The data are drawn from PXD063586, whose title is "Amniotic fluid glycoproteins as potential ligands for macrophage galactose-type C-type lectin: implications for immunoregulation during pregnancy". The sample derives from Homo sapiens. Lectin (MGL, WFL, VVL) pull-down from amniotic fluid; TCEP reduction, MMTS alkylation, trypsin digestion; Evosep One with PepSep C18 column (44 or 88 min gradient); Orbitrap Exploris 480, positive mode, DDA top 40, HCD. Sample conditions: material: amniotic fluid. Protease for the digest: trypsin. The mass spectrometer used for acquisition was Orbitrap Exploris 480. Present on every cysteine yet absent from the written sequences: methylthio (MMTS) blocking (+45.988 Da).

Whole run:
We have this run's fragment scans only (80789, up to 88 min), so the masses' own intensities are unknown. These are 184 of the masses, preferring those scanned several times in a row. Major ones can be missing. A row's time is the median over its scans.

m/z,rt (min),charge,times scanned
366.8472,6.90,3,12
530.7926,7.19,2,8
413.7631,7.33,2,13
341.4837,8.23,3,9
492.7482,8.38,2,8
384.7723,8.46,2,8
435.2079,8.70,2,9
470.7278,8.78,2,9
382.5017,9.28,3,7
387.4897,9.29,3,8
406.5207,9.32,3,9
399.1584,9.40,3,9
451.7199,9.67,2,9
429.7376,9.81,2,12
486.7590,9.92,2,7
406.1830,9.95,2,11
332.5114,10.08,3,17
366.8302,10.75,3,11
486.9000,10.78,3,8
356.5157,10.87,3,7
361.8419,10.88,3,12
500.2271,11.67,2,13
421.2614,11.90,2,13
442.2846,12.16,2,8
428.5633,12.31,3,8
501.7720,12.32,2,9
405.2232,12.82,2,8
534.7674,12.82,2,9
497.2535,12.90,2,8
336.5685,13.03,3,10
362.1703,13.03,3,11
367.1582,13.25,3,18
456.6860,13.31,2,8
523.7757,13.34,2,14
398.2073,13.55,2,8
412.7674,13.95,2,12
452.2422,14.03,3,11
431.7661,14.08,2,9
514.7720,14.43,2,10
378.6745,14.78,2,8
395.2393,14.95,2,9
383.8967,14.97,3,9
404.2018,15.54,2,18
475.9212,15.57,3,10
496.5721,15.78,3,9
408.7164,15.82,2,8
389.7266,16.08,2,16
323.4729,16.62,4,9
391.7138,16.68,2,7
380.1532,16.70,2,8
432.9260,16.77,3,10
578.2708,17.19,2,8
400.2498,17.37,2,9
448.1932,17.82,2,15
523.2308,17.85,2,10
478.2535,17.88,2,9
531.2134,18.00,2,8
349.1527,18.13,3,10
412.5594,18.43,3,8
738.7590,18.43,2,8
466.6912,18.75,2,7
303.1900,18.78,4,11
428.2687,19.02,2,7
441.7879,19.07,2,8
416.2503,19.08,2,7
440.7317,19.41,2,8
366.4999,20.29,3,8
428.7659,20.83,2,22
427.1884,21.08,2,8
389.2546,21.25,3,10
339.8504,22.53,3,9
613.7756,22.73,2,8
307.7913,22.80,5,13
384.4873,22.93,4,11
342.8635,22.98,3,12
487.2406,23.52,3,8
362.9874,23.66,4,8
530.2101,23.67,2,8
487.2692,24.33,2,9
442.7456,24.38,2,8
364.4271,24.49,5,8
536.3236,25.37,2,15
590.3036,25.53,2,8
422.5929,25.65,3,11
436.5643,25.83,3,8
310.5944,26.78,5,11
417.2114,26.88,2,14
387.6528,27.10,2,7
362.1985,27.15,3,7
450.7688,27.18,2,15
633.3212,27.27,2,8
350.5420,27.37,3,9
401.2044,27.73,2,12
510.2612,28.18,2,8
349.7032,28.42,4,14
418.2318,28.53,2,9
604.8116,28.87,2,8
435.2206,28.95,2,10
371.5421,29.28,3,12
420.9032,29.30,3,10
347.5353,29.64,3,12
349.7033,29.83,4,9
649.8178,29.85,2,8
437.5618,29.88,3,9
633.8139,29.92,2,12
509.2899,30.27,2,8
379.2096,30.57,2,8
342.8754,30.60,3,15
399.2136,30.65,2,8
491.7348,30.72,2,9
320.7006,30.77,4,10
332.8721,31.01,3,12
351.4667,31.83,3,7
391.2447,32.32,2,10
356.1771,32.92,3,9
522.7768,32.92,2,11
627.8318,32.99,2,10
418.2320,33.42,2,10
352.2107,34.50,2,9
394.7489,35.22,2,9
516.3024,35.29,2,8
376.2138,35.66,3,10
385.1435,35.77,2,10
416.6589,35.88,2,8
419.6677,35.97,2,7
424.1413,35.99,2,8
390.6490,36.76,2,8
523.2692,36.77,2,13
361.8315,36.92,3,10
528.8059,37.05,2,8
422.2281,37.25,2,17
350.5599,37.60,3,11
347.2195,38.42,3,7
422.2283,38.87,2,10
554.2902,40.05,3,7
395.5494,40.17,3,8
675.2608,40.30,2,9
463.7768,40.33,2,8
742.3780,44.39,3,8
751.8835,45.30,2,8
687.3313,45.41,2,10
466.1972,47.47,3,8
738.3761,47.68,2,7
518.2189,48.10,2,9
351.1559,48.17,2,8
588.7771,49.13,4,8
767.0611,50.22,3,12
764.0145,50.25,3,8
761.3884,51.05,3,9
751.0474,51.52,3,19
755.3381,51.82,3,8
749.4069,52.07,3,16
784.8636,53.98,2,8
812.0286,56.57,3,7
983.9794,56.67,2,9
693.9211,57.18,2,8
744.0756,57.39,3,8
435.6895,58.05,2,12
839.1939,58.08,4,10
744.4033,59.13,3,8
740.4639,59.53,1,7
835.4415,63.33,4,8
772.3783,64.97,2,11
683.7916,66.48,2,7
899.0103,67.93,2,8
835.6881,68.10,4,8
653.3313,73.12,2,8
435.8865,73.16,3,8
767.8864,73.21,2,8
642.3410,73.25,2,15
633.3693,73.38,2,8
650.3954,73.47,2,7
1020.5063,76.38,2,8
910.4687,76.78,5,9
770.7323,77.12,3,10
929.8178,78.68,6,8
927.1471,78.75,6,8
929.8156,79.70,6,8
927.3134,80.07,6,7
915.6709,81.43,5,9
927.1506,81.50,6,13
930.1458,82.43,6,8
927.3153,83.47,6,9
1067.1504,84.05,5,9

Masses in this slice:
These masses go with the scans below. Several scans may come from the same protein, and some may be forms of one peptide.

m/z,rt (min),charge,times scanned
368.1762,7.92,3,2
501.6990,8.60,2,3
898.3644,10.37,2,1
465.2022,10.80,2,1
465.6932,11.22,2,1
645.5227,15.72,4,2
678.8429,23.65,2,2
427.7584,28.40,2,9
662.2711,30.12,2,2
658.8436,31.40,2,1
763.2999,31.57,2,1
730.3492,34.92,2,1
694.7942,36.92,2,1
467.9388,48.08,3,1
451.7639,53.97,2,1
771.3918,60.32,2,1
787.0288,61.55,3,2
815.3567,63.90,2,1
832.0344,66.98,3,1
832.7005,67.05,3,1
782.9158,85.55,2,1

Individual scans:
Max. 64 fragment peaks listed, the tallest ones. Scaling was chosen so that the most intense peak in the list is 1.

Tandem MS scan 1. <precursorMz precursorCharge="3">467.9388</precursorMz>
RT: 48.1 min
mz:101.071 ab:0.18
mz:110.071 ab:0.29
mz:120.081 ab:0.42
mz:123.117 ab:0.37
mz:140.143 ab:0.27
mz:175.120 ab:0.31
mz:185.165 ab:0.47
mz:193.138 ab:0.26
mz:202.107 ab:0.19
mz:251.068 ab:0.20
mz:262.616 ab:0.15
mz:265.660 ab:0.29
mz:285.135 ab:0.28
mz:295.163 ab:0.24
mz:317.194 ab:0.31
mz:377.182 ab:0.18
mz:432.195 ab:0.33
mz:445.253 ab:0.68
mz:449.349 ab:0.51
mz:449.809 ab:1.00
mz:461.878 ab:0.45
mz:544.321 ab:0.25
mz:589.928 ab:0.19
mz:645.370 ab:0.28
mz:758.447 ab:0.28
Putative peptide: VLFHFLTVQAAR - 99%
Source protein: Sulfhydryl oxidase 1 (QSOX1, O00391)
Peak identities: imm(Q) = 101.071 | imm(H) = 110.071 | imm(F) = 120.081 | y1+ = 175.120 | a2+ = 185.165 | y3+ = 317.194 | y4+ = 445.253 | y5+ = 544.321 | y6+ = 645.370 | y7+ = 758.447

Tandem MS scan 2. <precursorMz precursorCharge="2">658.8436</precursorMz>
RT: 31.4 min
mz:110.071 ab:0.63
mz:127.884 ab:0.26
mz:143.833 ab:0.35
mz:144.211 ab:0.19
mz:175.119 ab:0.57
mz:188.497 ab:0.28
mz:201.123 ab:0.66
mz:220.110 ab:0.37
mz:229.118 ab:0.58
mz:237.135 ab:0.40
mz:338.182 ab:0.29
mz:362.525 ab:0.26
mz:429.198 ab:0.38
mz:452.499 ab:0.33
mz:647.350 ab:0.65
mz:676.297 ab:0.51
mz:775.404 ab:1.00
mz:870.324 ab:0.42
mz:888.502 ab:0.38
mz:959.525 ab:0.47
Putative peptide: DLEALQSSGLQR - 99%
Source protein: Prominin-2 (PROM2, Q8N271)
Peak identities: y1+ = 175.119 | a2+ = 201.123 | b2+ = 229.118 | b4+ = 429.198 | y6+ = 647.350 | y7+ = 775.404 | y8+ = 888.502 | y9+ = 959.525

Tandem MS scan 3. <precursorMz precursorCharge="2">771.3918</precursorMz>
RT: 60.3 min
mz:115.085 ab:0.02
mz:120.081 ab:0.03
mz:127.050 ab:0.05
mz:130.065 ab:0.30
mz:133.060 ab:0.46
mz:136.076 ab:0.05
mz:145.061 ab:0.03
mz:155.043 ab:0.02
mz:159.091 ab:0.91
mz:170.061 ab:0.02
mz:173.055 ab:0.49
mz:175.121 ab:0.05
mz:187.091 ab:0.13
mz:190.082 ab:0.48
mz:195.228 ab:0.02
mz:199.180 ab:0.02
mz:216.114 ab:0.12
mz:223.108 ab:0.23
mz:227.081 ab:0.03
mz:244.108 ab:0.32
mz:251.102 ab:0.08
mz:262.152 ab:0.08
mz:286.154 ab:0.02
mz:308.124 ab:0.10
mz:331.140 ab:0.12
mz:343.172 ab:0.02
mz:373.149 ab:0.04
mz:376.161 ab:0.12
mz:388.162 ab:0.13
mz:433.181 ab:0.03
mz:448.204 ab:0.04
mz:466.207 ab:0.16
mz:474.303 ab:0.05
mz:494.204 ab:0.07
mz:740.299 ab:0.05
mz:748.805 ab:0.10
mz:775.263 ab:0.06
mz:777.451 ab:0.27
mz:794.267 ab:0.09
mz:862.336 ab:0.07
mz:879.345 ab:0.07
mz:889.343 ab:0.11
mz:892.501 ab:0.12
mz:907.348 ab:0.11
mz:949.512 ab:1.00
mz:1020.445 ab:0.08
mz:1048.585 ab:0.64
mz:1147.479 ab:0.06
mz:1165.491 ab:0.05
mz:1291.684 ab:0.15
Putative peptide: SYGWVGDGFVVISR - 99%
Source protein: Lymphatic vessel endothelial hyaluronic acid receptor 1 (LYVE1, Q9Y5Y7)
Peak identities: imm(F) = 120.081 | imm(Y) = 136.076 | internal GD-CO = 145.061 | imm(W) = 159.091 | internal GD = 173.055 | y1+ = 175.121 | internal GW-CO = 216.114 | a2+ = 223.108 | internal GW = 244.108 | b2+ = 251.102 | y2+ = 262.152 | internal WV = 286.154 | b3+ = 308.124 | a4+ = 466.207 | y4+ = 474.303 | b4+ = 494.204 | y8+ = 892.501 | y9+ = 949.512 | y10+ = 1048.585 | y12+ = 1291.684

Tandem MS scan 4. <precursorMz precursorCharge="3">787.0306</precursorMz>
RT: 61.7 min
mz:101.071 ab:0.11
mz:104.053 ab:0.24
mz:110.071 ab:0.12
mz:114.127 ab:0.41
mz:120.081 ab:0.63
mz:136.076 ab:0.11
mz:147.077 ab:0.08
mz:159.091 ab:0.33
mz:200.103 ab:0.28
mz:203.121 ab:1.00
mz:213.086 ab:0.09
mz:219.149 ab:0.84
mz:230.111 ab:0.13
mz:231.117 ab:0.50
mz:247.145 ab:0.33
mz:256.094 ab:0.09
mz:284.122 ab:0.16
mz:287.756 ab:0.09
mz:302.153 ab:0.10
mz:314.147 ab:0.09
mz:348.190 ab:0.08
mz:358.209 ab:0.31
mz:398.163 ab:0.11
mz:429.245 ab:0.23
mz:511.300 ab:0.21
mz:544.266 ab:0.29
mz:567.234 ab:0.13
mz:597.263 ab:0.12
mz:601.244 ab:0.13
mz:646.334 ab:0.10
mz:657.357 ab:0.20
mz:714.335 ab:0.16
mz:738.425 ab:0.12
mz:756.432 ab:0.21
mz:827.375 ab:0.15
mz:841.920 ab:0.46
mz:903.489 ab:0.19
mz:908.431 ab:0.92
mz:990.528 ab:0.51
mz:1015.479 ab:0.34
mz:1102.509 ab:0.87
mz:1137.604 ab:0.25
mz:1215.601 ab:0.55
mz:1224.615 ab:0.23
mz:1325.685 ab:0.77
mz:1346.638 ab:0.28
Putative peptide: MVAQNPGEWMLSCQNLNHLK - 99%
Source protein: Ceruloplasmin (CP, P00450)
Peak identities: imm(Q) = 101.071 | imm(M) = 104.053 | imm(H) = 110.071 | imm(W) = 159.091 | internal AQ = 200.103 | a2+ = 203.121 | b2+ = 231.117 | b3+ = 302.153 | internal AQN = 314.147 | y4+ = 511.300 | internal PGEWM = 601.244 | y6+ = 738.425 | b8+ = 827.375 | y15++ = 908.431 | y8+ = 1015.479 | y9+ = 1102.509 | y10+ = 1215.601 | y11+ = 1346.638

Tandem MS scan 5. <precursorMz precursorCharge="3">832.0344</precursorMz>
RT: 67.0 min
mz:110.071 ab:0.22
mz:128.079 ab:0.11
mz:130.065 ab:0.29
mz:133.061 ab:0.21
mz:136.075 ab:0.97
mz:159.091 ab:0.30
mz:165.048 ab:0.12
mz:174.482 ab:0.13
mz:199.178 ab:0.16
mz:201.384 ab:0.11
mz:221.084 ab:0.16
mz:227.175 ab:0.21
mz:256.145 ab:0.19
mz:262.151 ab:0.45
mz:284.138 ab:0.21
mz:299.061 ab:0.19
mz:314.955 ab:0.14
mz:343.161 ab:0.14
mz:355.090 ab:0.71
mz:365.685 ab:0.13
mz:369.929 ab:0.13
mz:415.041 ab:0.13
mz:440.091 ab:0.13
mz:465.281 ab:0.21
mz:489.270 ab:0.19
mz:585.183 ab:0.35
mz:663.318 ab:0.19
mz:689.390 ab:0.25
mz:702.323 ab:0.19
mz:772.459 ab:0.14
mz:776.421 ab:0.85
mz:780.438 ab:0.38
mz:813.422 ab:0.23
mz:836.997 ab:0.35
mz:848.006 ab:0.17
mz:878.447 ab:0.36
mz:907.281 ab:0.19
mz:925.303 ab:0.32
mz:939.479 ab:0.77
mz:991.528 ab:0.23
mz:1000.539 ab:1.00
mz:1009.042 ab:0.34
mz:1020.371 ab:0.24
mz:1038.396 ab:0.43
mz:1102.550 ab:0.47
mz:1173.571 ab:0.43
Putative peptide: SGAGTEDSACIPWAYYSTVDQVK - 90%
Source protein: Ceruloplasmin (CP, P00450)
Peak identities: imm(Y) = 136.075 | imm(W) = 159.091 | internal VDQ = 343.161 | y4+ = 489.270 | y6+ = 689.390 | y7+ = 776.421 | b10+ = 925.303 | y8+ = 939.479 | b11-H2O+ = 1020.371 | b11+ = 1038.396 | y9+ = 1102.550 | y10+ = 1173.571

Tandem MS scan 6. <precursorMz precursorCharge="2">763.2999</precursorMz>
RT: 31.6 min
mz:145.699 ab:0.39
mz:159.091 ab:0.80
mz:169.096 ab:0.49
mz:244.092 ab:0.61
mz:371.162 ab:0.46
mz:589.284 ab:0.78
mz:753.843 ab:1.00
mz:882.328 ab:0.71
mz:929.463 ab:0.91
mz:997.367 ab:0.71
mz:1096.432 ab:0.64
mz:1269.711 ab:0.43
Putative peptide: QDWVDSGCPEESK - 90%
Source protein: Plexin domain-containing protein 2 (PLXDC2, Q6UX71)
Peak identities: imm(W) = 159.091 | b2+ = 244.092 | y5+ = 589.284 | y8+ = 882.328 | y9+ = 997.367 | y10+ = 1096.432

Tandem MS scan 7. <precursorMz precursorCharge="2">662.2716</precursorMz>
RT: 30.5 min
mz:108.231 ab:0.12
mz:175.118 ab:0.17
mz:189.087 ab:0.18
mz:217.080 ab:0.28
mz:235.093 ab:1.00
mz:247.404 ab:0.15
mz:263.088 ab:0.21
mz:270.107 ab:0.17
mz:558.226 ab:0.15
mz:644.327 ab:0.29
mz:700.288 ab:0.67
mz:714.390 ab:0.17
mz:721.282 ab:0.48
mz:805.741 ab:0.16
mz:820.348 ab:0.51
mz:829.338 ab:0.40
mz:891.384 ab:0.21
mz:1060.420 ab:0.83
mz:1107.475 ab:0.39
Putative peptide: SEDTAVYYCAR - 99%
Source protein: Immunoglobulin heavy variable 1-69D (IGHV1-69D, A0A0B4J2H0) (or a close relative)
Peak identities: y1+ = 175.118 | a2+ = 189.087 | b2+ = 217.080 | y4+ = 558.226 | y5+ = 721.282 | y6+ = 820.348 | y7+ = 891.384 | y9+ = 1107.475

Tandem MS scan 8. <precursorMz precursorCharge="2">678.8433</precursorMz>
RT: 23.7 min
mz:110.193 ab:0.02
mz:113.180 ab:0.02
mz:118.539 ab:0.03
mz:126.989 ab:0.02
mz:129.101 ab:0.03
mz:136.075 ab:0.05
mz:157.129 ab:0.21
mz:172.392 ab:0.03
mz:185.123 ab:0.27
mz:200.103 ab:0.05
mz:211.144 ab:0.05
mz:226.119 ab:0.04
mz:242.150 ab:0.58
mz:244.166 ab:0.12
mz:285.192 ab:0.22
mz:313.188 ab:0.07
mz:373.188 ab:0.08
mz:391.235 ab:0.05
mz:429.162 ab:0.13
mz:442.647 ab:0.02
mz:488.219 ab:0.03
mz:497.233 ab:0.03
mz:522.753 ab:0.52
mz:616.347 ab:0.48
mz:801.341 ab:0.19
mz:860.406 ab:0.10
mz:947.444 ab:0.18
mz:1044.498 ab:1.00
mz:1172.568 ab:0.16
Putative peptide: LAGAPSEDPQFPK - 99%
Source protein: Sulfhydryl oxidase 1 (QSOX1, O00391)
Peak identities: y1-H2O+ = 129.101 | internal AGA = 200.103 | internal PQ = 226.119 | b3+ = 242.150 | y2+ = 244.166 | a4+ = 285.192 | b4+ = 313.188 | internal PQF = 373.188 | y3+ = 391.235 | internal PSED = 429.162 | y9++ = 522.753 | y5+ = 616.347 | y7+ = 860.406 | y8+ = 947.444 | y9+ = 1044.498 | y11+ = 1172.568

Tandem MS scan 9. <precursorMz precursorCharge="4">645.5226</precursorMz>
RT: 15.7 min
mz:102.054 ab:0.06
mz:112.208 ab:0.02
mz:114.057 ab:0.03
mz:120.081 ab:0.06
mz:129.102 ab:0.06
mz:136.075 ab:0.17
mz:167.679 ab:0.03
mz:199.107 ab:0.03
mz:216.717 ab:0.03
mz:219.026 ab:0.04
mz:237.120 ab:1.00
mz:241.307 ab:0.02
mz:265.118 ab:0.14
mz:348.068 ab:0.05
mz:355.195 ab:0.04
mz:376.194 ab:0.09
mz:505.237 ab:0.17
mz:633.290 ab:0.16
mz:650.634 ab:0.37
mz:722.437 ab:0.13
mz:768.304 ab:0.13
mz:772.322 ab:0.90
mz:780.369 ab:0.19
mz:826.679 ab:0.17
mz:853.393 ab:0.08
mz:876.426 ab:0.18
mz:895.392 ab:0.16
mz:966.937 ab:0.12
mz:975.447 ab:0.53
Putative peptide: TYCSEPEKVDKDNEDFQESNR - 90%
Source protein: Ceruloplasmin (CP, P00450)
Peak identities: imm(E) = 102.054 | imm(F) = 120.081 | imm(Y) = 136.075 | b2+ = 265.118 | internal PEK = 355.195 | y3+ = 376.194 | y4+ = 505.237 | y5+ = 633.290 | y16+++ = 650.634 | y19+++ = 772.322 | y6+ = 780.369 | y20+++ = 826.679 | y14-H2O++ = 853.393 | y7+ = 895.392 | y16-NH3++ = 966.937 | y16++ = 975.447

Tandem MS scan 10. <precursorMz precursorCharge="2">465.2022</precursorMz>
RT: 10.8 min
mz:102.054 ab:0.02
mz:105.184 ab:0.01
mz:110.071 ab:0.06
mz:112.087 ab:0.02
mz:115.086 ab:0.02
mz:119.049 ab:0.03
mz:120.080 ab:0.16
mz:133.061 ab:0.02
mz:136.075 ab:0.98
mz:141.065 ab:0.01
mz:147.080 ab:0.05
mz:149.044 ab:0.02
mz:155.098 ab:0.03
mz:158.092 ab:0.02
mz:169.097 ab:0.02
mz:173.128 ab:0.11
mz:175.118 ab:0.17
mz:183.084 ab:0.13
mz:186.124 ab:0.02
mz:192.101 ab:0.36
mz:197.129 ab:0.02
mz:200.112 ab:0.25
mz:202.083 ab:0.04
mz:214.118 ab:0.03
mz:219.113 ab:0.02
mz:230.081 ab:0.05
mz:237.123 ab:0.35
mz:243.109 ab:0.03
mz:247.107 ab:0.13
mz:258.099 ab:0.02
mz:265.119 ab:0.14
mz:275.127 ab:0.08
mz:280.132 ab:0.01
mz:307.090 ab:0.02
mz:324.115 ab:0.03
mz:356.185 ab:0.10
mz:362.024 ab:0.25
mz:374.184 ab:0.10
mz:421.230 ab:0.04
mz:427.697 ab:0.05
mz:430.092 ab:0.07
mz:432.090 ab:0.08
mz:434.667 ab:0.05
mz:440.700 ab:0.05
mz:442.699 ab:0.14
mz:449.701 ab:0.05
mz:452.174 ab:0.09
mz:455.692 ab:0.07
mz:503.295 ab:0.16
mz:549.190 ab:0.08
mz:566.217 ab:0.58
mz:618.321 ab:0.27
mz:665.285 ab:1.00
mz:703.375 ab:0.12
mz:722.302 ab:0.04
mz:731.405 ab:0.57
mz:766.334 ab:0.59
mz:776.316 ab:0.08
Putative peptide: YTVNQCR - 99%
Source protein: Ceruloplasmin (CP, P00450)
Peak identities: imm(R-NH3) = 112.087 | imm(Y) = 136.075 | y1-NH3+ = 158.092 | y1+ = 175.118 | internal VN-CO = 186.124 | internal VN = 214.118 | a2+ = 237.123 | internal NQ = 243.109 | b2-H2O+ = 247.107 | b2+ = 265.119 | y2-NH3+ = 307.090 | y2+ = 324.115 | y3+ = 452.174 | y4-NH3+ = 549.190 | y4+ = 566.217 | y5+ = 665.285 | y6+ = 766.334

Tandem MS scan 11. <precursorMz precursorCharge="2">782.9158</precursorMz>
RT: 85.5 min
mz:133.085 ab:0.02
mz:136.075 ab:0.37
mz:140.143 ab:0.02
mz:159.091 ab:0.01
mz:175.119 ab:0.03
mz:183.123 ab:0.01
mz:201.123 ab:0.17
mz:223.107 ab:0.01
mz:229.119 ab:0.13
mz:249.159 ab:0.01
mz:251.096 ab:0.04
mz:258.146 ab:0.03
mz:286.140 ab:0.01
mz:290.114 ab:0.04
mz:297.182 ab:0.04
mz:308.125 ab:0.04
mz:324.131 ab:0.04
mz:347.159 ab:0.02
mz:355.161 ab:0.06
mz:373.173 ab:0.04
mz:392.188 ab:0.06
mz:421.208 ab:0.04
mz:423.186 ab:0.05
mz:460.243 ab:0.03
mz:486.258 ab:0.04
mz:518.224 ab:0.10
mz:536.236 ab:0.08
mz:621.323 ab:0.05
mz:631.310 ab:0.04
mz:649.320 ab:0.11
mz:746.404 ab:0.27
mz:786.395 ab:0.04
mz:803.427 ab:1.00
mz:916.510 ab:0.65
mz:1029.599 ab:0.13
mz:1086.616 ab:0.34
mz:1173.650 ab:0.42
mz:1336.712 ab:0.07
Putative peptide: DLYSGLIGPLIVCR - 99%
Source protein: Ceruloplasmin (CP, P00450)
Peak identities: imm(Y) = 136.075 | y1+ = 175.119 | a2+ = 201.123 | b2+ = 229.119 | internal SGL = 258.146 | internal YSG-H2O = 290.114 | internal YSG = 308.125 | internal LYSG = 421.208 | y3+ = 423.186 | b5-H2O+ = 518.224 | b5+ = 536.236 | a6+ = 621.323 | b6-H2O+ = 631.310 | b6+ = 649.320 | y6+ = 746.404 | y7-NH3+ = 786.395 | y7+ = 803.427 | y8+ = 916.510 | y9+ = 1029.599 | y10+ = 1086.616 | y11+ = 1173.650 | y12+ = 1336.712

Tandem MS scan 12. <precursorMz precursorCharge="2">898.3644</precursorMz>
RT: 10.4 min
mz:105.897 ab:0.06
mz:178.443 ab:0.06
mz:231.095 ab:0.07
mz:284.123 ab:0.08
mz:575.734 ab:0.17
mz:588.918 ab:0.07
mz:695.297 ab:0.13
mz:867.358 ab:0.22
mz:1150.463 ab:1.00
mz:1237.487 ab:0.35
Putative peptide: ATEEQSPGEGDGNCVTR - 90%
Source protein: Ceruloplasmin (CP, P00450)
Peak identities: b3-H2O+ = 284.123 | y11++ = 575.734 | y6+ = 695.297 | y11+ = 1150.463 | y12+ = 1237.487

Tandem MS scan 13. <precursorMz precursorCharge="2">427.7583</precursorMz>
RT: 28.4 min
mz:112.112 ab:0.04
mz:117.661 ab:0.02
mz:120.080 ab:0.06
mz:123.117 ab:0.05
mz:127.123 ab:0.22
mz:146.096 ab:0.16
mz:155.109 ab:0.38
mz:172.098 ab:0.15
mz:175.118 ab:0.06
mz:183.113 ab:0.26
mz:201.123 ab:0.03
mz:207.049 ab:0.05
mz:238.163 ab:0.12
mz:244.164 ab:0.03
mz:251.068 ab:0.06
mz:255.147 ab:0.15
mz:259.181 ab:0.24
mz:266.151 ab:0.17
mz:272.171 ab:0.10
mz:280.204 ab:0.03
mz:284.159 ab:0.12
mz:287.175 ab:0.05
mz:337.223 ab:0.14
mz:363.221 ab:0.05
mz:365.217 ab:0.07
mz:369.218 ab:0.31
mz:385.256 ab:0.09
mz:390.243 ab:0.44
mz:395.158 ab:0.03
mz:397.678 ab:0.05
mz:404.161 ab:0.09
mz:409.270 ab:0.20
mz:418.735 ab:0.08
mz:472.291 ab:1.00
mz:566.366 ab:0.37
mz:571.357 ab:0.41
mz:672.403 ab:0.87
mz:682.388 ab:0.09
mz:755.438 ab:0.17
Putative peptide: VPSVLSPR - 95%
Source protein: Nidogen-1 (NID1, P14543)
Peak identities: y1+ = 175.118 | y2-NH3+ = 255.147 | b3-H2O+ = 266.151 | y2+ = 272.171 | b3+ = 284.159 | b4-H2O+ = 365.217 | y7-H2O++ = 369.218 | y4+ = 472.291 | y5+ = 571.357 | y7+ = 755.438

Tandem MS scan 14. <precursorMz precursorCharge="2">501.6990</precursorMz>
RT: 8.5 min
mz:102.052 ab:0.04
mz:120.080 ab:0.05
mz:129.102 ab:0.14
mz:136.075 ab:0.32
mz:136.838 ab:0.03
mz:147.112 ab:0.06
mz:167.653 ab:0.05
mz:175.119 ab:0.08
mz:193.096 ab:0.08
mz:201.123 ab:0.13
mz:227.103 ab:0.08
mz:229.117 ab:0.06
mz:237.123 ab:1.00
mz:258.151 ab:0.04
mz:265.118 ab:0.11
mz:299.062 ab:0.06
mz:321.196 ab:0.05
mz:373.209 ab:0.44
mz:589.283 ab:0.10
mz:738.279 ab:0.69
Putative peptide: TYCSEPEK - 95%
Source protein: Ceruloplasmin (CP, P00450)
Peak identities: y1-H2O+ = 129.102 | imm(Y) = 136.075 | y1+ = 147.112 | internal EP = 227.103 | a2+ = 237.123 | b2+ = 265.118 | y3+ = 373.209 | y5+ = 589.283 | y6+ = 738.279

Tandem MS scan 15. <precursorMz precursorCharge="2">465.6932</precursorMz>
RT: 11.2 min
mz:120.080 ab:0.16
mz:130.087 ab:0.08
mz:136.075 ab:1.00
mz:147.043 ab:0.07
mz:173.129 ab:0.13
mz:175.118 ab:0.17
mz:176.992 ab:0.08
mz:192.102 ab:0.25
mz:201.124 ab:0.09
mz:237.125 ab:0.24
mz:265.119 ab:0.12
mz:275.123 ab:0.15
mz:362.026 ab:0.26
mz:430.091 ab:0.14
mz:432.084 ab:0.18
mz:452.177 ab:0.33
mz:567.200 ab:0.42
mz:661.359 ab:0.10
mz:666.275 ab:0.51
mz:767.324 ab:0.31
Relative to scan 10, this peptide measures about 0.98 Da heavier. Shared peaks include that scan's b2+, y1+ and y3+. Shifted by that mass: scan 10's y4+ to 567.200, y5+ to 666.275, y6+ to 767.324.
Putative peptide: YTVN[Deamidated]QCR - 98%
Source protein: Ceruloplasmin (CP, P00450)
Peak identities: imm(Y) = 136.075 | internal TV-CO = 173.129 | y1+ = 175.118 | internal TV = 201.124 | a2+ = 237.125 | b2+ = 265.119 | y3+ = 452.177 | y4+ = 567.200 | y5+ = 666.275 | y6+ = 767.324

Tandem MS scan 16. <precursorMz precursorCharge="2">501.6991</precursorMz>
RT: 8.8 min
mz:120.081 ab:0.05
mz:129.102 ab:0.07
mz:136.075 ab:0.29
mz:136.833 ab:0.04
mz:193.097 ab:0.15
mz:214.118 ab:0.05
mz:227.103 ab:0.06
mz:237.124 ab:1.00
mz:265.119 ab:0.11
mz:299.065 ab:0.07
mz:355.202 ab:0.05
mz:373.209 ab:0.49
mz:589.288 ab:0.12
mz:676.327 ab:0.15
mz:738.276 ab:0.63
Same precursor as scan 14 and at about the same time. Shared peaks include that scan's b2+, y3+, y5+ and y6+.
Putative peptide: TYCSEPEK - 90%
Source protein: Ceruloplasmin (CP, P00450)
Peak identities: y1-H2O+ = 129.102 | imm(Y) = 136.075 | internal EP = 227.103 | a2+ = 237.124 | b2+ = 265.119 | y3-H2O+ = 355.202 | y3+ = 373.209 | y5+ = 589.288 | y6+ = 738.276

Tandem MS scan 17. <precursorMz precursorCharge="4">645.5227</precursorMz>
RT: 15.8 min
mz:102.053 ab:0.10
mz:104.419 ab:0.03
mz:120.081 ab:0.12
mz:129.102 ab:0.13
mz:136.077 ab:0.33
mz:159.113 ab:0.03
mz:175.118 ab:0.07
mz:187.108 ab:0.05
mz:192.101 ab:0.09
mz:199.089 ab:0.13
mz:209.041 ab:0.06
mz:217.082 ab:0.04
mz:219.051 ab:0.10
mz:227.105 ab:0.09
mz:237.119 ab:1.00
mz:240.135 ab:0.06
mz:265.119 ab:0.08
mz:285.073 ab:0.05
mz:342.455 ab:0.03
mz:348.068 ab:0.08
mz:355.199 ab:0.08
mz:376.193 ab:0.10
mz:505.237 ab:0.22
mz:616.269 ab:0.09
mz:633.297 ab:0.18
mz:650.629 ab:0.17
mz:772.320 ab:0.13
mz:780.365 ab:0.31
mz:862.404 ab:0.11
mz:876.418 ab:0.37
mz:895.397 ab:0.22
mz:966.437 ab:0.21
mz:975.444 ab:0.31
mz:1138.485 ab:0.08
Same precursor as scan 9 and at about the same time. Recurring here: that scan's y3+, y4+, y5+, y6+, y7+, y16++, y16+++ and y19+++.
Putative peptide: TYCSEPEKVDKDNEDFQESNR - 99%
Source protein: Ceruloplasmin (CP, P00450)
Peak identities: imm(F) = 120.081 | imm(Y) = 136.077 | y1+ = 175.118 | internal SE = 217.082 | internal EP = 227.105 | a2+ = 237.119 | b2+ = 265.119 | internal PEK = 355.199 | y3+ = 376.193 | y4+ = 505.237 | y5-NH3+ = 616.269 | y5+ = 633.297 | y16+++ = 650.629 | y19+++ = 772.320 | y6+ = 780.365 | y14++ = 862.404 | y7+ = 895.397 | y16-H2O++ = 966.437 | y16++ = 975.444 | y9+ = 1138.485

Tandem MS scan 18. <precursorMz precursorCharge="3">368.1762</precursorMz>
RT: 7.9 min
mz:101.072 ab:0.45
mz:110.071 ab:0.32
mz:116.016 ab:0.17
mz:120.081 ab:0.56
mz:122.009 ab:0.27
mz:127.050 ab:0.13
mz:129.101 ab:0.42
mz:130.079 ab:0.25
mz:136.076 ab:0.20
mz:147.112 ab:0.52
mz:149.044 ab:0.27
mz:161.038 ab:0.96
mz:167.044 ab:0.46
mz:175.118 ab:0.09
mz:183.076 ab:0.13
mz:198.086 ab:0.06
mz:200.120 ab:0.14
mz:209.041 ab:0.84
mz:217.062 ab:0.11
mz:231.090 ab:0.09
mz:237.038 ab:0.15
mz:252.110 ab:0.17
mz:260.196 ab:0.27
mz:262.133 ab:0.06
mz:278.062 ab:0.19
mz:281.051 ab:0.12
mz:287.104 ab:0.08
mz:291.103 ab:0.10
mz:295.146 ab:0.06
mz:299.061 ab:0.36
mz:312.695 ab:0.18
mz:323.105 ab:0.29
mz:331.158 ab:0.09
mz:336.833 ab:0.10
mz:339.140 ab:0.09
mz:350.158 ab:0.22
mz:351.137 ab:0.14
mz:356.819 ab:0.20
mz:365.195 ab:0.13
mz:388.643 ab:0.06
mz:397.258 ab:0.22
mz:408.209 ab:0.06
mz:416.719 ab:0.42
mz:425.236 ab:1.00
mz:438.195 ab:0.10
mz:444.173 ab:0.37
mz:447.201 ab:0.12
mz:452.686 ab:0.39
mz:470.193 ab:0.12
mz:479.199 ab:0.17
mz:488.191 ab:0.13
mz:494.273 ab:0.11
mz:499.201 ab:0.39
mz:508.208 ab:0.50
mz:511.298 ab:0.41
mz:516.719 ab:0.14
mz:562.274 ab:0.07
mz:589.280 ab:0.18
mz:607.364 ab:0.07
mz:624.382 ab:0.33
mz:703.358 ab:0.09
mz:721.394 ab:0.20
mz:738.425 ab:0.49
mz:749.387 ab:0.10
Putative peptide: SCQNLNHLK - 99%
Source protein: Ceruloplasmin (CP, P00450)
Peak identities: imm(Q) = 101.072 | imm(H) = 110.071 | y1-H2O+ = 129.101 | y1+ = 147.112 | a2+ = 209.041 | b2+ = 237.038 | y2+ = 260.196 | y5++ = 312.695 | internal LNH = 365.195 | y3+ = 397.258 | y7-NH3++ = 425.236 | b8-NH3++ = 470.193 | y4-NH3+ = 494.273 | y4+ = 511.298 | y5-NH3+ = 607.364 | y5+ = 624.382 | y6-NH3+ = 721.394 | y6+ = 738.425

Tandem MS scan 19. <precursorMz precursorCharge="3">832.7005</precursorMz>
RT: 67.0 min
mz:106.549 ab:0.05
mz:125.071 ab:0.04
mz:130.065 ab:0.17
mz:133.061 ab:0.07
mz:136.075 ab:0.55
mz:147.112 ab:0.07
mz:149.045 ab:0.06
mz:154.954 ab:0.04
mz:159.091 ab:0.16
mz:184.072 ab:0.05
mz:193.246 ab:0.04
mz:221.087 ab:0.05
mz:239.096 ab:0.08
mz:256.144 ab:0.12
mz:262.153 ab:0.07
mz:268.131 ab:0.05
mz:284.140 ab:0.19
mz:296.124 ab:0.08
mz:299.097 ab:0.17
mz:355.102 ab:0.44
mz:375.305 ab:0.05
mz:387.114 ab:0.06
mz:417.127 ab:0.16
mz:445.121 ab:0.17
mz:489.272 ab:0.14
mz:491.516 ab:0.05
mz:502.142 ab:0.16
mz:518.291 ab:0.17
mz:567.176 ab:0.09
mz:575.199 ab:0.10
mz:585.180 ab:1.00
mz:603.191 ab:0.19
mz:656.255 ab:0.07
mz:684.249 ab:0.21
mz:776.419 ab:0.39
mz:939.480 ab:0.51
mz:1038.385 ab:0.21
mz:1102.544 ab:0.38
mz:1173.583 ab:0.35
Putative peptide: SGAGTEDSACIPWAYYSTVDQVK at M+2 - 90%
Source protein: Ceruloplasmin (CP, P00450)
Peak identities: imm(Y) = 136.075 | y1+ = 147.112 | imm(W) = 159.091 | y4+ = 489.272 | y7+ = 776.419 | y8+ = 939.480 | b11+ = 1038.385 | y9+ = 1102.544 | y10+ = 1173.583

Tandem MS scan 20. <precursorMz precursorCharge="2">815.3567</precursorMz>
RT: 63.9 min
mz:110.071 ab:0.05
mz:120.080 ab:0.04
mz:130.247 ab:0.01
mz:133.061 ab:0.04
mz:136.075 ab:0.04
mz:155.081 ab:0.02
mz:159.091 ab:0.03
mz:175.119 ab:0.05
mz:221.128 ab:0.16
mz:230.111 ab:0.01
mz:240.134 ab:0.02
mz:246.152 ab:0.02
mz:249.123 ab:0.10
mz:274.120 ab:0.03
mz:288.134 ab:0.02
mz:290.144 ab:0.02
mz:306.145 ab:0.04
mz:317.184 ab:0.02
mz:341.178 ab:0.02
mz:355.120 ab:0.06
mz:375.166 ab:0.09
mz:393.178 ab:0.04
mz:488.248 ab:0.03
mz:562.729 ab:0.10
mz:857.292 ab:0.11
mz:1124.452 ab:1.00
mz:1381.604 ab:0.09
Putative peptide: TFGSLPGLSMCAEDR - 99%
Source protein: Ceruloplasmin (CP, P00450)
Peak identities: imm(F) = 120.080 | internal PG = 155.081 | y1+ = 175.119 | a2+ = 221.128 | b2+ = 249.123 | b3-H2O+ = 288.134 | y2+ = 290.144 | b3+ = 306.145 | b4-H2O+ = 375.166 | b4+ = 393.178 | b5-H2O+ = 488.248 | y10++ = 562.729 | y7+ = 857.292 | y10+ = 1124.452

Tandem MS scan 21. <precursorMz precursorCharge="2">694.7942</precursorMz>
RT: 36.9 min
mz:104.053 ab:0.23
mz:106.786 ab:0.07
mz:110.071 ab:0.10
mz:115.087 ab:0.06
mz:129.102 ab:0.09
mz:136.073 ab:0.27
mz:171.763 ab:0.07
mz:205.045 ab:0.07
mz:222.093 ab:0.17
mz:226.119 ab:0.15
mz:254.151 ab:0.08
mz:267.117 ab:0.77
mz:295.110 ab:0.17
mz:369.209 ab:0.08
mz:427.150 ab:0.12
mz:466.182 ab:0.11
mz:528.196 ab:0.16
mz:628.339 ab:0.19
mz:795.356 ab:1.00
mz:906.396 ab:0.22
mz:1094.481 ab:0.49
Putative peptide: MYGNQPGLTMCK - 90%
Source protein: Ceruloplasmin (CP, P00450)
Peak identities: imm(M) = 104.053 | y1-H2O+ = 129.102 | internal QP = 226.119 | a2+ = 267.117 | b2+ = 295.110 | y3+ = 427.150 | b4+ = 466.182 | y4+ = 528.196 | y7+ = 795.356 | y8-NH3+ = 906.396 | y10+ = 1094.481

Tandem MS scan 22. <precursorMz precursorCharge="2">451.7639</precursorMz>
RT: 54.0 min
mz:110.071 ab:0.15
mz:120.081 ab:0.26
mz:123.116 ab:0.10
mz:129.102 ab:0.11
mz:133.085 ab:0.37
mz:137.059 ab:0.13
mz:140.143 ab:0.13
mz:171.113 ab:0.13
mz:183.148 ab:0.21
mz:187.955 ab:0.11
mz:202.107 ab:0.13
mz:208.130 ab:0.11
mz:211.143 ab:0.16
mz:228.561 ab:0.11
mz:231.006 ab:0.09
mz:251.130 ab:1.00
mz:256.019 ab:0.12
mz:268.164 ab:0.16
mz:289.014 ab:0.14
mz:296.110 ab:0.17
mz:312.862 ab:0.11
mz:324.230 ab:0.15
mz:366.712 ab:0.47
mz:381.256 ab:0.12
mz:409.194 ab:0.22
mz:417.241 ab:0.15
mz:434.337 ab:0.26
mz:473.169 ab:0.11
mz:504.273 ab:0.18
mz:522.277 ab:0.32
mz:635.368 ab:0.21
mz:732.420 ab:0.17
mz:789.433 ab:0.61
Putative peptide: IGPLIICK - 90%; IGPLLICK - 5%
The I/L forms fit the peaks equally well.
Source protein: Ceruloplasmin (CP, P00450) (or a close relative)
Peak identities, taking the likeliest candidate: y1-H2O+ = 129.102 | b2+ = 171.113 | b3+ = 268.164 | y2+ = 296.110 | internal PLI = 324.230 | y6++ = 366.712 | b4+ = 381.256 | y3+ = 409.194 | y4+ = 522.277 | y5+ = 635.368 | y6+ = 732.420 | y7+ = 789.433

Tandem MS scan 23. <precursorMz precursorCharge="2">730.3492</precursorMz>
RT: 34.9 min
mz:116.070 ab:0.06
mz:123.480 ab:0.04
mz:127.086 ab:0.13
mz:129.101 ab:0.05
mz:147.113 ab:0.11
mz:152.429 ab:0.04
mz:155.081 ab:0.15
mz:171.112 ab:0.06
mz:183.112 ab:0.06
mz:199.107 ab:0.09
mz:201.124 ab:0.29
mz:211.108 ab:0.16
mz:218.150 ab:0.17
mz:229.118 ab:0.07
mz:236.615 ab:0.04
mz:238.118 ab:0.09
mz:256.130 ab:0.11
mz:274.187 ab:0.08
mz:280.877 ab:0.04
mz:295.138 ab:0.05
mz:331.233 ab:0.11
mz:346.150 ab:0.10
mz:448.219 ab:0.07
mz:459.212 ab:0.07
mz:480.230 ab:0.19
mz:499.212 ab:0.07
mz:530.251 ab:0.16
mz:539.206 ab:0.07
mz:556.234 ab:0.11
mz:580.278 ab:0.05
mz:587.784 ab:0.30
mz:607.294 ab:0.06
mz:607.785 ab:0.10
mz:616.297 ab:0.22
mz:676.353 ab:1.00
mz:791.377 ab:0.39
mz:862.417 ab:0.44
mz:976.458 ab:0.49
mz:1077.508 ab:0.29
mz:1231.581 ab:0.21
Putative peptide: EVGPTNADPVCLAK - 99%
Source protein: Ceruloplasmin (CP, P00450)
Peak identities: internal GP-CO = 127.086 | y1-H2O+ = 129.101 | y1+ = 147.113 | internal GP = 155.081 | internal PT-CO = 171.112 | internal PT = 199.107 | a2+ = 201.124 | b2-H2O+ = 211.108 | y2+ = 218.150 | b2+ = 229.118 | internal GPT-H2O = 238.118 | internal GPT = 256.130 | y3+ = 331.233 | internal PVCL = 459.212 | y4+ = 480.230 | internal PTNAD = 499.212 | y10-H2O++ = 530.251 | b6-H2O+ = 580.278 | y11++ = 587.784 | y12-H2O++ = 607.294 | y12-NH3++ = 607.785 | y12++ = 616.297 | y6+ = 676.353 | y7+ = 791.377 | y8+ = 862.417 | y9+ = 976.458 | y10+ = 1077.508 | y12+ = 1231.581

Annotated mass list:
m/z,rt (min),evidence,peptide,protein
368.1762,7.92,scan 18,SCQNLNHLK,CP
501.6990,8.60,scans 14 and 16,TYCSEPEK,CP
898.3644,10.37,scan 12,ATEEQSPGEGDGNCVTR,CP
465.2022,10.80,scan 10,YTVNQCR,CP
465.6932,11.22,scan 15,YTVN[Deamidated]QCR,CP
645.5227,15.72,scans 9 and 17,TYCSEPEKVDKDNEDFQESNR,CP
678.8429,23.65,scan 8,LAGAPSEDPQFPK,QSOX1
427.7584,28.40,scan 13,VPSVLSPR,NID1
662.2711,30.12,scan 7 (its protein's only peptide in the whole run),SEDTAVYYCAR,IGHV1-69D (or a close relative) (rests on one peptide)
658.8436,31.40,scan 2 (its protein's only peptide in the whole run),DLEALQSSGLQR,PROM2 (rests on one peptide)
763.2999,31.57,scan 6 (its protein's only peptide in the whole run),QDWVDSGCPEESK,PLXDC2 (rests on one peptide)
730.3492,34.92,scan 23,EVGPTNADPVCLAK,CP
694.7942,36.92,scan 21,MYGNQPGLTMCK,CP
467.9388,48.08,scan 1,VLFHFLTVQAAR,QSOX1
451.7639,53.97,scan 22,IGPLIICK,CP (or a close relative)
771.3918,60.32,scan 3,SYGWVGDGFVVISR,LYVE1
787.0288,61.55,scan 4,MVAQNPGEWMLSCQNLNHLK,CP
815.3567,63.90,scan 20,TFGSLPGLSMCAEDR,CP
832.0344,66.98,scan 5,SGAGTEDSACIPWAYYSTVDQVK,CP
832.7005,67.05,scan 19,SGAGTEDSACIPWAYYSTVDQVK at M+2,CP
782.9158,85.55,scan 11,DLYSGLIGPLIVCR,CP

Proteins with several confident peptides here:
- Scans 1 and 8: 2 peptides of Sulfhydryl oxidase 1 (QSOX1, O00391). These scans cover residues 409-420 and 488-500 of its 747 residues.
- Scans 4, 5, 9, 10, 11, 12, 14, 15, 16, 17, 18, 19, 20, 21, 22 and 23: 12 peptides of Ceruloplasmin (CP, P00450). These scans cover residues 161-177, 194-201, 238-258, 266-280, 326-345, 524-537, 627-638, 713-719 and 865-901 of its 1065 residues. 1 of the peptides could also come from a close relative.